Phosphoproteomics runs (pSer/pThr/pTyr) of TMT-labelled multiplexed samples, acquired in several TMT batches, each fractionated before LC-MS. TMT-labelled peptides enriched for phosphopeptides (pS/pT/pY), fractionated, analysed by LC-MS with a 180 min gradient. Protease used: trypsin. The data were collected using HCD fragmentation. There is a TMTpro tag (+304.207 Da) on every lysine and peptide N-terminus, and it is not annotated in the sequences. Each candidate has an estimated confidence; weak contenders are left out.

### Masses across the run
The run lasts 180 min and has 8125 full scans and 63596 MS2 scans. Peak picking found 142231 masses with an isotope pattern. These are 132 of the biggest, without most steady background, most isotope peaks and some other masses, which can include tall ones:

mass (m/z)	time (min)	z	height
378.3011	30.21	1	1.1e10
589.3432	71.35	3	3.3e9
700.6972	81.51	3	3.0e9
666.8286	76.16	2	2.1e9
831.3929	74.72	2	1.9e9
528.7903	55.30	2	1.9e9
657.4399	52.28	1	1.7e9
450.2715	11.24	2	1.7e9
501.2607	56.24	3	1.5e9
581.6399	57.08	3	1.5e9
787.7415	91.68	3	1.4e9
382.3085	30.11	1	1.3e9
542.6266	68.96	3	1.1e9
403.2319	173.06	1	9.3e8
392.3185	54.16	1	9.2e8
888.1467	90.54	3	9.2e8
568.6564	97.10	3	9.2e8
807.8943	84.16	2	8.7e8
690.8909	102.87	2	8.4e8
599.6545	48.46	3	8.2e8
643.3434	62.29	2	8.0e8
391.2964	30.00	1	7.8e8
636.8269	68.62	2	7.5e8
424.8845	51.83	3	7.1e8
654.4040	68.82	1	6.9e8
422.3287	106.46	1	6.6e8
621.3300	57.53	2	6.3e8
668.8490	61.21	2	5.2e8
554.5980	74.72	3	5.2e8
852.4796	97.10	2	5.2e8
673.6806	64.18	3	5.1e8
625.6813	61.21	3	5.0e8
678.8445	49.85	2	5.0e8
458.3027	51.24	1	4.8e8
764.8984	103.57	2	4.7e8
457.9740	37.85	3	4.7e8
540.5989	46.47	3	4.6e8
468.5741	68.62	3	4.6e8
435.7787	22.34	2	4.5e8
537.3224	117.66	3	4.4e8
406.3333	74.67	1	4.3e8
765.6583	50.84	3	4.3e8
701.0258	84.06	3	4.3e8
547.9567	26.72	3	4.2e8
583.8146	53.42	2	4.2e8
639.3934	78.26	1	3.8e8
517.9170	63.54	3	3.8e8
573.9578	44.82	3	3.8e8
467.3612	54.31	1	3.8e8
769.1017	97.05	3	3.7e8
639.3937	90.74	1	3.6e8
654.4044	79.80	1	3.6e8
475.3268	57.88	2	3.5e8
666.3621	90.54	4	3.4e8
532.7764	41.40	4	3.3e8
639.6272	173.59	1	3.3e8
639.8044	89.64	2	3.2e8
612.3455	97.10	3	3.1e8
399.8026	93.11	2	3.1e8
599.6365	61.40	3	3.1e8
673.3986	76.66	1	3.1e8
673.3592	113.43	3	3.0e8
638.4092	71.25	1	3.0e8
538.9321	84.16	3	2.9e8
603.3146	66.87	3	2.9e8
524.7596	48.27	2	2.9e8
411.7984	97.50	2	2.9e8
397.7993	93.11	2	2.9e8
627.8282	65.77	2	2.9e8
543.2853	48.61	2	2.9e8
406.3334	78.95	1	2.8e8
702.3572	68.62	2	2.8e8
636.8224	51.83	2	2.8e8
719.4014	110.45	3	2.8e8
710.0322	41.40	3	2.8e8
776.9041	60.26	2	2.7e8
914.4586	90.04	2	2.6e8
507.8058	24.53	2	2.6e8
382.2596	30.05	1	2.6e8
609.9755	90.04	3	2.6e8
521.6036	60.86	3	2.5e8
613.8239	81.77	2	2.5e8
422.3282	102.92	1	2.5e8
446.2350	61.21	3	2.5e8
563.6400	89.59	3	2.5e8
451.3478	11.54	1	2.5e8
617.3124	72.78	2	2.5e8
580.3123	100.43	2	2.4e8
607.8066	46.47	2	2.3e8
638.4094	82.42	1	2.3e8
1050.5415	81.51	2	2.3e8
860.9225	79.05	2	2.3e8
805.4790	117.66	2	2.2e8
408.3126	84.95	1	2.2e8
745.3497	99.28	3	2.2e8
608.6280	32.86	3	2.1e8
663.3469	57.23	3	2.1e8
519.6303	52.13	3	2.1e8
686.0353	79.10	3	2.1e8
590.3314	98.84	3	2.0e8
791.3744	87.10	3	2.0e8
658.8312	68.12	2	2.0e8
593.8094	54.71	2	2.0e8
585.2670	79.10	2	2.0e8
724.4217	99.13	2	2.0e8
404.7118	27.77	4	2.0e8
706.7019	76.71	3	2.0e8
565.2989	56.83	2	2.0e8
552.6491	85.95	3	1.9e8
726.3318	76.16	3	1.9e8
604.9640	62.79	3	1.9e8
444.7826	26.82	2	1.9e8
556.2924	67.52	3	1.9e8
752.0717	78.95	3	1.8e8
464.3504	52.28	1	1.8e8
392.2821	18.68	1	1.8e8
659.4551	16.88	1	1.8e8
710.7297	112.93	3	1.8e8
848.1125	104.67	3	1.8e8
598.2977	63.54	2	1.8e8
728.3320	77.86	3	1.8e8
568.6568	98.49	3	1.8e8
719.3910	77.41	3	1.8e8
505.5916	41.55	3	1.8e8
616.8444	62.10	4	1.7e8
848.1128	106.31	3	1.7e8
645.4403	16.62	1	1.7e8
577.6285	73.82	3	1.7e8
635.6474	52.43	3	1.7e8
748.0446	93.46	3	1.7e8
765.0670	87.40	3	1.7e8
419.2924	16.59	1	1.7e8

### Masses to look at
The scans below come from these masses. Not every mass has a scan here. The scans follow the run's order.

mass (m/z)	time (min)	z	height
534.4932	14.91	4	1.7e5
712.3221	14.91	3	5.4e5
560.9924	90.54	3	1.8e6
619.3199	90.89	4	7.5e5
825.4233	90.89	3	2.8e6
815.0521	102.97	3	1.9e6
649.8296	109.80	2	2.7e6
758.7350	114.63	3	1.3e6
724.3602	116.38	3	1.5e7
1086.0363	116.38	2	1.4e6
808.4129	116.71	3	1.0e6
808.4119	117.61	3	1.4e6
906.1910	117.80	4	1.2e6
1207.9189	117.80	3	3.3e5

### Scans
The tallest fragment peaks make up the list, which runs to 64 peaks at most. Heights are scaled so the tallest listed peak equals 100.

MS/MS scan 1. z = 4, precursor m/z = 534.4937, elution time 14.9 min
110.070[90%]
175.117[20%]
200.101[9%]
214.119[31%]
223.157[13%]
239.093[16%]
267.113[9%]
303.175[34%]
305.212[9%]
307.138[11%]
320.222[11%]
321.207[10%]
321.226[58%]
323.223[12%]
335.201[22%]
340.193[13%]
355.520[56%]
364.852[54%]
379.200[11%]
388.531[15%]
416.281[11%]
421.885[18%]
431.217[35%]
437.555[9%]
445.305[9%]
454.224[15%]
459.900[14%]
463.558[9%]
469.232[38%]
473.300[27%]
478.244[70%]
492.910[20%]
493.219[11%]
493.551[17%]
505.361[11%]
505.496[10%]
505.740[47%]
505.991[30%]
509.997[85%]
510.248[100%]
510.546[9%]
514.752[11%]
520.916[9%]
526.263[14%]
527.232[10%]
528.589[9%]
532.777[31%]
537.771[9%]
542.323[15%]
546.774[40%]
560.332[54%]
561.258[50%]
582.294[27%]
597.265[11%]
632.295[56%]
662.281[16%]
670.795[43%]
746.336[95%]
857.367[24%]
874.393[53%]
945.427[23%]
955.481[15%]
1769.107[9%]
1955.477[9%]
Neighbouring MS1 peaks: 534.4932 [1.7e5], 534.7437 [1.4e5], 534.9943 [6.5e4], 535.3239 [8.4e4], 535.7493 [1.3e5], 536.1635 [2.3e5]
Candidate: S(+79.97)VSHGSNHAQNAEEQR
Est. probability: 85%
Other contenders: SVS(+79.97)HGSNHAQNAEEQR [10%]
Positional isomers that this scan does not fully resolve.
Labelled peaks for the leading candidate: 175.117: y(1) | 303.175: y(2) | 561.258: y(4) | 632.295: y(5) | 746.336: y(6) | 874.393: y(7) | 945.427: y(8) | 670.795: y(12)^2 | 493.219: y(13)^3 | 527.232: b(7)^2 | 857.367: y(7)-NH3 | 662.281: y(12)-NH3^2 | 473.300: b(2)-H3PO4 | 560.332: b(3)-H3PO4 | 955.481: b(7)-H3PO4 | 478.244: b(7)-H3PO4^2 | 546.774: b(8)-H3PO4^2 | 582.294: b(9)-H3PO4^2 | 509.997: precursor-H3PO4^4 | 200.101: int AQ | 110.070: imm H | 305.212: whole tag | 493.551: y(13)^3 isotope | 510.248: precursor-H3PO4^4 isotope

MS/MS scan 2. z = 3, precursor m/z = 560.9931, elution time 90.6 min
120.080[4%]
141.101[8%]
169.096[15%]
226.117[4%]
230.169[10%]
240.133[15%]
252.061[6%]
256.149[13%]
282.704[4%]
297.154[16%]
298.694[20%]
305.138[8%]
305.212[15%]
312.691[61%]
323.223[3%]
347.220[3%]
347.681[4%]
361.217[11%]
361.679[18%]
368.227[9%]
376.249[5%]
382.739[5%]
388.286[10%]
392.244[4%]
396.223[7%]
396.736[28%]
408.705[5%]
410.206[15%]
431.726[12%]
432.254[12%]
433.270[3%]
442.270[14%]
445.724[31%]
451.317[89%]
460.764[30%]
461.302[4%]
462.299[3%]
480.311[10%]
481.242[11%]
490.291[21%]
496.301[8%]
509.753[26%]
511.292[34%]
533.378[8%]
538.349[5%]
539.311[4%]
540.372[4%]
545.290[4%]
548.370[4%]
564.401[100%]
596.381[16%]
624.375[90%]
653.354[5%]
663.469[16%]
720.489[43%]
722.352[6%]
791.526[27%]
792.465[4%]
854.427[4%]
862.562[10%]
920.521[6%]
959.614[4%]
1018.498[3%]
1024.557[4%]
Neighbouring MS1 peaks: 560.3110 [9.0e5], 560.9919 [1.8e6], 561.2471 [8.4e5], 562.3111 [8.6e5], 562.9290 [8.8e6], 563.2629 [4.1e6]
Candidate: HS(+79.97)LPAAGVLK
Est. probability: 99%
Labelled peaks: 451.317: y(1) | 564.401: y(2) | 282.704: y(2)^2 | 663.469: y(3) | 720.489: y(4) | 791.526: y(5) | 862.562: y(6) | 959.614: y(7) | 480.311: y(7)^2 | 442.270: b(1) | 305.138: b(2)^2 | 722.352: b(3) | 361.679: b(3)^2 | 410.206: b(4)^2 | 445.724: b(5)^2 | 481.242: b(6)^2 | 1018.498: b(7) | 509.753: b(7)^2 | 511.292: b(2)-H3PO4 | 256.149: b(2)-H3PO4^2 | 624.375: b(3)-H3PO4 | 312.691: b(3)-H3PO4^2 | 361.217: b(4)-H3PO4^2 | 792.465: b(5)-H3PO4 | 396.736: b(5)-H3PO4^2 | 432.254: b(6)-H3PO4^2 | 920.521: b(7)-H3PO4 | 460.764: b(7)-H3PO4^2 | 141.101: int PA-CO | 169.096: int PA | 240.133: int PAA | 297.154: int PAAG | 396.223: int PAAGV | 305.212: whole tag

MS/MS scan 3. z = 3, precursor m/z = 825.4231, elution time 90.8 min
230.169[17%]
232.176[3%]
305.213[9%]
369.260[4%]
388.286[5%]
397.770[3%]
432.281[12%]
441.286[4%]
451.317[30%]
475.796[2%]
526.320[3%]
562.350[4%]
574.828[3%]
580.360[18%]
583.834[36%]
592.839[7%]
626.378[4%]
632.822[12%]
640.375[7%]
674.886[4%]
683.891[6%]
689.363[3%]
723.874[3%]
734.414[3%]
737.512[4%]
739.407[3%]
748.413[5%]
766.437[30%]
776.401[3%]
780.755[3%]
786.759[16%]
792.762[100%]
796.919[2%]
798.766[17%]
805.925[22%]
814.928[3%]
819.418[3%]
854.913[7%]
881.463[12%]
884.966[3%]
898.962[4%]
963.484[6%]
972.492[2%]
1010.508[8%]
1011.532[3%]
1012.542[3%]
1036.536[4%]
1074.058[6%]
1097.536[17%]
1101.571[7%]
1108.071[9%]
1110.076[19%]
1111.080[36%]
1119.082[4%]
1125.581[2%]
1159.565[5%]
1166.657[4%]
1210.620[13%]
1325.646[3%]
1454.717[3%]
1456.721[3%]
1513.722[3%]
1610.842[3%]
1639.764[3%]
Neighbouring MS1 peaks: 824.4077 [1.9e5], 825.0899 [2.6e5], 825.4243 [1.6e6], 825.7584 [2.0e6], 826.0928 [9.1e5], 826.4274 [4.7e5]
Candidate: KGS(+79.97)STDISEDWEK
Est. probability: 85%
Other contenders: KGSS(+79.97)TDISEDWEK [10%]
Positional isomers that this scan does not fully resolve.
Labelled peaks for the leading candidate: 451.317: y(1) | 580.360: y(2) | 766.437: y(3) | 881.463: y(4) | 1010.508: y(5) | 1097.536: y(6) | 1210.620: y(7) | 1325.646: y(8) | 1513.722: y(10) | 737.512: b(1) | 369.260: b(1)^2 | 397.770: b(2)^2 | 632.822: b(6)^2 | 689.363: b(7)^2 | 854.913: b(10)^2 | 562.350: y(2)-H2O | 1639.764: y(12)-H3PO4 | 432.281: b(3)-H3PO4^2 | 475.796: b(4)-H3PO4^2 | 526.320: b(5)-H3PO4^2 | 1166.657: b(6)-H3PO4 | 583.834: b(6)-H3PO4^2 | 640.375: b(7)-H3PO4^2 | 683.891: b(8)-H3PO4^2 | 723.874: b(8)-H2O^2 | 748.413: b(9)-H3PO4^2 | 1610.842: b(10)-H3PO4 | 805.925: b(10)-H3PO4^2 | 898.962: b(11)-H3PO4^2 | 963.484: b(12)-H3PO4^2 | 792.762: precursor-H3PO4^3 | 819.418: precursor-H2O^3 | 305.213: whole tag

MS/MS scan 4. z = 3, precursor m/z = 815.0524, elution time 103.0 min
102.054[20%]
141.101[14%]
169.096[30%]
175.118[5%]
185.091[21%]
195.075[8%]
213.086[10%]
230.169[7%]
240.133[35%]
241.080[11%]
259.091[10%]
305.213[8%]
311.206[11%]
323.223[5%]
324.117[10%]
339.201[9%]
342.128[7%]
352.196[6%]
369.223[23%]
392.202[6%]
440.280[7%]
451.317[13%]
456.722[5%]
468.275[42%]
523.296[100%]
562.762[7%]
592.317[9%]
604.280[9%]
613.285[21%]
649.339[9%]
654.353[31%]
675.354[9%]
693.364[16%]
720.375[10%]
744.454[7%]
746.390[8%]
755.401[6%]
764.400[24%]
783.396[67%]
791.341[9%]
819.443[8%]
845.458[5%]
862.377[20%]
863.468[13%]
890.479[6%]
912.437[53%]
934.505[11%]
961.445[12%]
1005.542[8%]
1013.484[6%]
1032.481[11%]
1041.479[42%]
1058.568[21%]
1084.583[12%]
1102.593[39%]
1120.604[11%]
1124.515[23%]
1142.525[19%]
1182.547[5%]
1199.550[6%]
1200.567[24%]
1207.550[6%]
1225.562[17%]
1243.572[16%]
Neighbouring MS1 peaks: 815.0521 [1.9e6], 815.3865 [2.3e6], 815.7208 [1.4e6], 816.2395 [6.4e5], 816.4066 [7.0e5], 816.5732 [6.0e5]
Candidate: YWEEETTPAAVATS(+79.97)PGPPR
Est. probability: 98%
Labelled peaks: 175.118: y(1) | 369.223: y(3) | 523.296: y(5) | 791.341: y(7) | 862.377: y(8) | 961.445: y(9) | 1032.481: y(10) | 1200.567: y(12) | 468.275: b(1) | 654.353: b(2) | 783.396: b(3) | 912.437: b(4) | 1041.479: b(5) | 1142.525: b(6) | 1243.572: b(7) | 352.196: y(3)-NH3 | 592.317: y(6)-H3PO4 | 693.364: y(7)-H3PO4 | 764.400: y(8)-H3PO4 | 863.468: y(9)-H3PO4 | 934.505: y(10)-H3PO4 | 1005.542: y(11)-H3PO4 | 1102.593: y(12)-H3PO4 | 1124.515: b(6)-H2O | 1225.562: b(7)-H2O | 440.280: a(1) | 755.401: a(3) | 1013.484: a(5) | 141.101: int PA-CO | 169.096: int PA | 240.133: int PAA | 241.080: int EE-H2O | 259.091: int EE | 339.201: int PAAV | 102.054: imm E | 305.213: whole tag

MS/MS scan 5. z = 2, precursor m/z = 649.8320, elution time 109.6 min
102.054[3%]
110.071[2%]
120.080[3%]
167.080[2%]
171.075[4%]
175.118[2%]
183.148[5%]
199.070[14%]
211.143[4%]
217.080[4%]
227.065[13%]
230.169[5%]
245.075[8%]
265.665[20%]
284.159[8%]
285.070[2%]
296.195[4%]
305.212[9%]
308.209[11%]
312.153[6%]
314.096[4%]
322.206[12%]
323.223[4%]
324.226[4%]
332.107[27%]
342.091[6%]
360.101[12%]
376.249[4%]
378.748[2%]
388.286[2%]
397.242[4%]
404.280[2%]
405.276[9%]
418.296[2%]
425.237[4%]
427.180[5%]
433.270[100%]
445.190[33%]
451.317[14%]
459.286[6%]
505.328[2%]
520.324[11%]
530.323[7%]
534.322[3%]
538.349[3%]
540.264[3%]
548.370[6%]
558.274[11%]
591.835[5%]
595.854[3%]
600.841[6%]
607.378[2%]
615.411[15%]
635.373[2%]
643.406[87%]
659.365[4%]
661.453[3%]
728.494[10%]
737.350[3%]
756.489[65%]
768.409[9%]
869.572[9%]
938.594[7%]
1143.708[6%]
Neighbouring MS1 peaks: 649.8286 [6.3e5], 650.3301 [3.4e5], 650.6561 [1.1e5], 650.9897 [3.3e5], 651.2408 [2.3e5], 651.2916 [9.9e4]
Candidate: QPLLLS(+79.97)ED
Est. probability: 99%
Labelled peaks: 433.270: b(1) | 530.323: b(2) | 643.406: b(3) | 756.489: b(4) | 869.572: b(5) | 245.075: y(2)-H2O | 332.107: y(3)-H3PO4 | 445.190: y(4)-H3PO4 | 558.274: y(5)-H3PO4 | 768.409: y(7)-H3PO4 | 938.594: b(6)-H3PO4 | 405.276: a(1) | 615.411: a(3) | 728.494: a(4) | 600.841: precursor-H3PO4^2 | 183.148: int PL-CO | 211.143: int PL | 324.226: int PLL | 102.054: imm E | 305.212: whole tag

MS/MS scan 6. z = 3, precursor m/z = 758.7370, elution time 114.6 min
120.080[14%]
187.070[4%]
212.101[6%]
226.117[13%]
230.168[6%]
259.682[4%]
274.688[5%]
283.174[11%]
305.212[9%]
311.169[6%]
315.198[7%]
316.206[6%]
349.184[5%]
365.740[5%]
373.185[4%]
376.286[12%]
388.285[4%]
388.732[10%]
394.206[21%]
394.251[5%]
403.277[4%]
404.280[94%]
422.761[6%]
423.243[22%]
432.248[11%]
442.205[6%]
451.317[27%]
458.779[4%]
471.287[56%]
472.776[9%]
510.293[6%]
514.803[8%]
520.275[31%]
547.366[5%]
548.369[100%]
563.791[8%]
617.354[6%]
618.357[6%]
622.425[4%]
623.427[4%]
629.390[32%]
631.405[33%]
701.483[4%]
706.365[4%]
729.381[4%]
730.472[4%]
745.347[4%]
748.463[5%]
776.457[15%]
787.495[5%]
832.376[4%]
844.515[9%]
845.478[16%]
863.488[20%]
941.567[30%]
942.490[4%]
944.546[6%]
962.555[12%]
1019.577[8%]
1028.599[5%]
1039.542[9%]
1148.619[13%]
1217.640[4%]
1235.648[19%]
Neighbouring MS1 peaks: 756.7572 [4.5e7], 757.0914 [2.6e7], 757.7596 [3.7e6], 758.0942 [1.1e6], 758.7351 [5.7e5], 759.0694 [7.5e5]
Candidate: VPQFSVGESPGGVT(+79.97)PK
Est. probability: 99%
Labelled peaks: 451.317: y(1) | 548.369: y(2) | 274.688: y(2)^2 | 729.381: y(3) | 942.490: y(6) | 1039.542: y(7) | 520.275: y(7)^2 | 563.791: y(8)^2 | 404.280: b(1) | 629.390: b(3) | 776.457: b(4) | 863.488: b(5) | 962.555: b(6) | 1019.577: b(7) | 1148.619: b(8) | 1235.648: b(9) | 631.405: y(3)-H3PO4 | 316.206: y(3)-H3PO4^2 | 730.472: y(4)-H3PO4 | 365.740: y(4)-H3PO4^2 | 787.495: y(5)-H3PO4 | 394.251: y(5)-H3PO4^2 | 844.515: y(6)-H3PO4 | 422.761: y(6)-H3PO4^2 | 941.567: y(7)-H3PO4 | 471.287: y(7)-H3PO4^2 | 1028.599: y(8)-H3PO4 | 514.803: y(8)-H3PO4^2 | 845.478: b(5)-H2O | 944.546: b(6)-H2O | 1217.640: b(9)-H2O | 376.286: a(1) | 748.463: a(4) | 187.070: int GE | 212.101: int PGG | 226.117: int PQ | 311.169: int PGGV | 373.185: int PQF | 120.080: imm F | 305.212: whole tag

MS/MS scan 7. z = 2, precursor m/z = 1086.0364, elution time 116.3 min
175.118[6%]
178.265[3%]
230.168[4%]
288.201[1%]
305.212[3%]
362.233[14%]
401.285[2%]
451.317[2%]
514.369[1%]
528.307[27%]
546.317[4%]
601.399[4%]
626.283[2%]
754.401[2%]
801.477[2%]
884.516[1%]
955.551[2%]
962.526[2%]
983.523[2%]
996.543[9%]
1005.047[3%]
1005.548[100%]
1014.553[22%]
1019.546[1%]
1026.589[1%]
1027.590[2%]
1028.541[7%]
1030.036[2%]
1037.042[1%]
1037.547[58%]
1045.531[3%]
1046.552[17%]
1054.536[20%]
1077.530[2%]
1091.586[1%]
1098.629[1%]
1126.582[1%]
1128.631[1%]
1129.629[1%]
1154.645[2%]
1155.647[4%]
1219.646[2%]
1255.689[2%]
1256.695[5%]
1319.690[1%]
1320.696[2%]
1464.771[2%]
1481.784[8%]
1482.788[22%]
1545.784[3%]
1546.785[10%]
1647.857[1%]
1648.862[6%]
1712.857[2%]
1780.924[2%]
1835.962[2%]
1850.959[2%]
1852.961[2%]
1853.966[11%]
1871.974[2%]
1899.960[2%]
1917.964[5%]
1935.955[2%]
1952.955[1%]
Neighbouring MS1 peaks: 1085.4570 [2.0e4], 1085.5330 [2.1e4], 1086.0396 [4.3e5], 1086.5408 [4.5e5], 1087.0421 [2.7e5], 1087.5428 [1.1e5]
Candidate: GPS(+79.97)PETGAAAM(+15.99)AESIIIR
Est. probability: 98%
Labelled peaks: 175.118: y(1) | 288.201: y(2) | 401.285: y(3) | 514.369: y(4) | 601.399: y(5) | 801.477: y(7) | 1019.546: y(9) | 1319.690: y(13) | 1545.784: y(15) | 362.233: b(1) | 626.283: b(3) | 884.516: y(8)-CH4SO | 955.551: y(9)-CH4SO | 1026.589: y(10)-CH4SO | 1154.645: y(12)-CH4SO | 1255.689: y(13)-CH4SO | 1481.784: y(15)-CH4SO | 528.307: b(3)-H3PO4 | 754.401: b(5)-H3PO4 | 1054.536: b(9)-H3PO4 | 1037.042: precursor-H3PO4^2 | 1077.530: precursor-NH3^2 | 305.212: whole tag | 1027.590: y(10)-CH4SO isotope

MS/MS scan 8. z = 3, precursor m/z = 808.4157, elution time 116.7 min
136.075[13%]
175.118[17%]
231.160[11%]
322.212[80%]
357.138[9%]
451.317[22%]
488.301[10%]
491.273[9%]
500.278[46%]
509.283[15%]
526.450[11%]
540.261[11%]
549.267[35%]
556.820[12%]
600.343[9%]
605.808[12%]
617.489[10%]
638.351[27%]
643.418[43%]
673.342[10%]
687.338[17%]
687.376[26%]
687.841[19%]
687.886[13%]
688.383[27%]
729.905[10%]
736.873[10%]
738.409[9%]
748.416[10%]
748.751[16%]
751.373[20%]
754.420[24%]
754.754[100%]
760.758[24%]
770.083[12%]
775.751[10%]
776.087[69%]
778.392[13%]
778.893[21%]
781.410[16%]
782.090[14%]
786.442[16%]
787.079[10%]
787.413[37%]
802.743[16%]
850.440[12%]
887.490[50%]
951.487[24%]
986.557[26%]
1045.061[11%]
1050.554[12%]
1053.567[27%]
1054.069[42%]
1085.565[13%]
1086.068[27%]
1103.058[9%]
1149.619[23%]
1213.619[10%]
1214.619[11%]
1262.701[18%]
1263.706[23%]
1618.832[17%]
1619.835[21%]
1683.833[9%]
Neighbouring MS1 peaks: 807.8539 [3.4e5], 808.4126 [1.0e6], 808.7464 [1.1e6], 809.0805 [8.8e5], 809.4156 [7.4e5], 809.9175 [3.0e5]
Candidate: RLS(+79.97)PGSDIYVTVSSM(+15.99)ALAR
Est. probability: 98%
Labelled peaks: 175.118: y(1) | 751.373: y(7) | 850.440: y(8) | 951.487: y(9) | 1050.554: y(10) | 1213.619: y(11) | 231.160: b(1)^2 | 549.267: b(7)^2 | 605.808: b(8)^2 | 687.338: b(9)^2 | 736.873: b(10)^2 | 600.343: y(6)-CH4SO | 687.376: y(7)-CH4SO | 786.442: y(8)-CH4SO | 887.490: y(9)-CH4SO | 986.557: y(10)-CH4SO | 1149.619: y(11)-CH4SO | 1262.701: y(12)-CH4SO | 1618.832: y(16)-CH4SO | 643.418: b(3)-H3PO4 | 322.212: b(3)-H3PO4^2 | 500.278: b(7)-H3PO4^2 | 540.261: b(7)-H2O^2 | 556.820: b(8)-H3PO4^2 | 638.351: b(9)-H3PO4^2 | 687.886: b(10)-H3PO4^2 | 738.409: b(11)-H3PO4^2 | 778.392: b(11)-H2O^2 | 775.751: precursor-H3PO4^3 | 787.079: precursor-CH4SO^3 | 802.743: precursor-NH3^3 | 357.138: int PGSD | 136.075: imm Y | 687.841: b(9)^2 isotope | 778.893: b(11)-H2O^2 isotope | 1214.619: y(11) isotope | 1263.706: y(12)-CH4SO isotope | 1619.835: y(16)-CH4SO isotope

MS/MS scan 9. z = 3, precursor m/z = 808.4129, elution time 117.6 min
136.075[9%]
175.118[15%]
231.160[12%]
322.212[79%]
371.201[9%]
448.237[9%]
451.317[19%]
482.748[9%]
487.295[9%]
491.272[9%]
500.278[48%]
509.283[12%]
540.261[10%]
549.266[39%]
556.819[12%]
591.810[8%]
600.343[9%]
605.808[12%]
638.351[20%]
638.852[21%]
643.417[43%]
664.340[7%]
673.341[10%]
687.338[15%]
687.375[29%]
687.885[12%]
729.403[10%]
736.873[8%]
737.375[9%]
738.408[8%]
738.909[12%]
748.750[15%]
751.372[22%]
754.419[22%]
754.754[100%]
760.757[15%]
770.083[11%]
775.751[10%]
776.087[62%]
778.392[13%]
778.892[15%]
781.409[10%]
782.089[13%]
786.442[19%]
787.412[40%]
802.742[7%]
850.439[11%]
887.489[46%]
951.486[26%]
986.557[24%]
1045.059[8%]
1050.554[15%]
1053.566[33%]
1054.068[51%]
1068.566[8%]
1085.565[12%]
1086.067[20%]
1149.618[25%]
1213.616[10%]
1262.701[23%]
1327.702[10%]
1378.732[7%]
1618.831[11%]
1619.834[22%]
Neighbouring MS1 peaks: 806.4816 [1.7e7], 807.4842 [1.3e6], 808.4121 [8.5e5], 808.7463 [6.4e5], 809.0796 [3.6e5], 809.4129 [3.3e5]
The same precursor as scan 8. The peaks in common include scan 8's b(9)^2, b(10)^2, y(1), y(7), y(8), y(9), y(10) and y(11).
Candidate: RLS(+79.97)PGSDIYVTVSSM(+15.99)ALAR
Est. probability: 98%
Labelled peaks: 175.118: y(1) | 664.340: y(6) | 751.372: y(7) | 850.439: y(8) | 951.486: y(9) | 1050.554: y(10) | 1213.616: y(11) | 231.160: b(1)^2 | 371.201: b(3)^2 | 448.237: b(5)^2 | 549.266: b(7)^2 | 605.808: b(8)^2 | 687.338: b(9)^2 | 736.873: b(10)^2 | 600.343: y(6)-CH4SO | 687.375: y(7)-CH4SO | 786.442: y(8)-CH4SO | 887.489: y(9)-CH4SO | 986.557: y(10)-CH4SO | 1149.618: y(11)-CH4SO | 1262.701: y(12)-CH4SO | 1618.831: y(16)-CH4SO | 643.417: b(3)-H3PO4 | 322.212: b(3)-H3PO4^2 | 482.748: b(6)-H2O^2 | 500.278: b(7)-H3PO4^2 | 540.261: b(7)-H2O^2 | 556.819: b(8)-H3PO4^2 | 638.351: b(9)-H3PO4^2 | 687.885: b(10)-H3PO4^2 | 738.408: b(11)-H3PO4^2 | 778.392: b(11)-H2O^2 | 775.751: precursor-H3PO4^3 | 802.742: precursor-NH3^3 | 136.075: imm Y | 638.852: b(9)-H3PO4^2 isotope | 737.375: b(10)^2 isotope | 738.909: b(11)-H3PO4^2 isotope | 778.892: b(11)-H2O^2 isotope | 1619.834: y(16)-CH4SO isotope

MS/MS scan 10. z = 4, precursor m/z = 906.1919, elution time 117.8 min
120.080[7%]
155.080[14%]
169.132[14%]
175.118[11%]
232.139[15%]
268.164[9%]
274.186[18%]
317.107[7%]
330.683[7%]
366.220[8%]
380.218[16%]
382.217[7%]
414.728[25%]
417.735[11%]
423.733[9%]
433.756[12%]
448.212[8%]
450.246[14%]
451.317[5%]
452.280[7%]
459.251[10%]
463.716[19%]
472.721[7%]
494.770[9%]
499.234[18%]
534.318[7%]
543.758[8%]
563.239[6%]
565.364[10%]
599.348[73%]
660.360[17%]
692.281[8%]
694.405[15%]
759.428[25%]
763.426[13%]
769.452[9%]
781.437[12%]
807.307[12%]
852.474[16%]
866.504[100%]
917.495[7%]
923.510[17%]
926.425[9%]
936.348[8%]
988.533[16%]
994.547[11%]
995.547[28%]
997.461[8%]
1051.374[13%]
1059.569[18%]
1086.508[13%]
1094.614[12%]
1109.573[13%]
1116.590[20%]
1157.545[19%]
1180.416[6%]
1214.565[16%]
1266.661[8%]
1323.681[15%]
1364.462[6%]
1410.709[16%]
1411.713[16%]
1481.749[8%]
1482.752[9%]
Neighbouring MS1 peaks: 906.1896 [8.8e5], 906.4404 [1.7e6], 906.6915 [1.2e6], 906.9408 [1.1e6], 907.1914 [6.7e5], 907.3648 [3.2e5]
Candidate: TQGS(+79.97)VSAAAGPVGGGGGAM(+15.99)GGLASGGDVEPGLPVEVR
Est. probability: 95%
Labelled peaks: 175.118: y(1) | 274.186: y(2) | 599.348: y(5) | 769.452: y(7) | 866.504: y(8) | 433.756: y(8)^2 | 995.547: y(9) | 1094.614: y(10) | 1266.661: y(12) | 1323.681: y(13) | 1481.749: y(15) | 534.318: b(2) | 1086.508: b(8) | 1157.545: b(9) | 1214.565: b(10) | 660.360: b(4)-H3PO4 | 759.428: b(5)-H3PO4 | 926.425: b(6)-H2O | 917.495: b(7)-H3PO4 | 997.461: b(7)-H2O | 988.533: b(8)-H3PO4 | 1059.569: b(9)-H3PO4 | 1116.590: b(10)-H3PO4 | 155.080: int GP | 268.164: int PGL | 317.107: int SGGD | 1482.752: y(15) isotope

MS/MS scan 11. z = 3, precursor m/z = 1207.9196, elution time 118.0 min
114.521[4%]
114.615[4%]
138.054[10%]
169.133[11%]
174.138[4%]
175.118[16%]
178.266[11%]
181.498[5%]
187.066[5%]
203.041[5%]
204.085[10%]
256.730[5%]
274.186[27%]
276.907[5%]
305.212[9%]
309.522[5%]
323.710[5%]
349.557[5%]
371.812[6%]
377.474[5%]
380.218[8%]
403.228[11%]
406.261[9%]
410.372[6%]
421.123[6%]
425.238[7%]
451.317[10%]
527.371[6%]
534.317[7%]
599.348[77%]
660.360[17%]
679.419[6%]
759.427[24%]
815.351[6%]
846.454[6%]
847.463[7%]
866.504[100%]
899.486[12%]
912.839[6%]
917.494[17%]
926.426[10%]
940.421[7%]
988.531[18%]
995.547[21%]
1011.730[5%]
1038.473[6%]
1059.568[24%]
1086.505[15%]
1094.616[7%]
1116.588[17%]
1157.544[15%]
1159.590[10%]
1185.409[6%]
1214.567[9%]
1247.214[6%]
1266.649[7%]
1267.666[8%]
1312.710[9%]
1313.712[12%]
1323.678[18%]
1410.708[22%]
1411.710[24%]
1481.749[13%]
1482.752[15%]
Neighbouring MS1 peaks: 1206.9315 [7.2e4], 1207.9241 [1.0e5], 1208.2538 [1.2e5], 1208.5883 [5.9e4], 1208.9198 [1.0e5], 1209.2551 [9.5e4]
The same neutral mass as scan 10, in a different charge state and at about the same time. The peaks in common include scan 10's y(2), y(5), y(8), y(9), y(10), y(12), y(13) and y(15).
Candidate: TQGS(+79.97)VSAAAGPVGGGGGAM(+15.99)GGLASGGDVEPGLPVEVR
Est. probability: 95%
Labelled peaks: 175.118: y(1) | 274.186: y(2) | 403.228: y(3) | 599.348: y(5) | 866.504: y(8) | 995.547: y(9) | 1094.616: y(10) | 1266.649: y(12) | 1323.678: y(13) | 1481.749: y(15) | 406.261: b(1) | 534.317: b(2) | 1086.505: b(8) | 1157.544: b(9) | 1214.567: b(10) | 425.238: y(8)-NH3^2 | 660.360: b(4)-H3PO4 | 759.427: b(5)-H3PO4 | 846.454: b(6)-H3PO4 | 926.426: b(6)-H2O | 917.494: b(7)-H3PO4 | 988.531: b(8)-H3PO4 | 1059.568: b(9)-H3PO4 | 1116.588: b(10)-H3PO4 | 1312.710: b(12)-H3PO4 | 305.212: whole tag | 1313.712: b(12)-H3PO4 isotope | 1482.752: y(15) isotope

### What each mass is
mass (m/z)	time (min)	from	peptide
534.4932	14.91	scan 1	S(+79.97)VSHGSNHAQNAEEQR (site uncertain)
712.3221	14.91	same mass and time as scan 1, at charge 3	S(+79.97)VSHGSNHAQNAEEQR (site uncertain)
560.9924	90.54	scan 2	HS(+79.97)LPAAGVLK
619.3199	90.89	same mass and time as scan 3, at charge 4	KGS(+79.97)STDISEDWEK (site uncertain)
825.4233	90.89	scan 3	KGS(+79.97)STDISEDWEK (site uncertain)
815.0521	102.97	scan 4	YWEEETTPAAVATS(+79.97)PGPPR
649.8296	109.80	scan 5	QPLLLS(+79.97)ED
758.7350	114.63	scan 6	VPQFSVGESPGGVT(+79.97)PK
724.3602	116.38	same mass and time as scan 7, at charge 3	GPS(+79.97)PETGAAAM(+15.99)AESIIIR
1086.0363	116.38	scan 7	GPS(+79.97)PETGAAAM(+15.99)AESIIIR
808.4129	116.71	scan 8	RLS(+79.97)PGSDIYVTVSSM(+15.99)ALAR
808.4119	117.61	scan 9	RLS(+79.97)PGSDIYVTVSSM(+15.99)ALAR
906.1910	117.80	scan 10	TQGS(+79.97)VSAAAGPVGGGGGAM(+15.99)GGLASGGDVEPGLPVEVR
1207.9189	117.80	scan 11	TQGS(+79.97)VSAAAGPVGGGGGAM(+15.99)GGLASGGDVEPGLPVEVR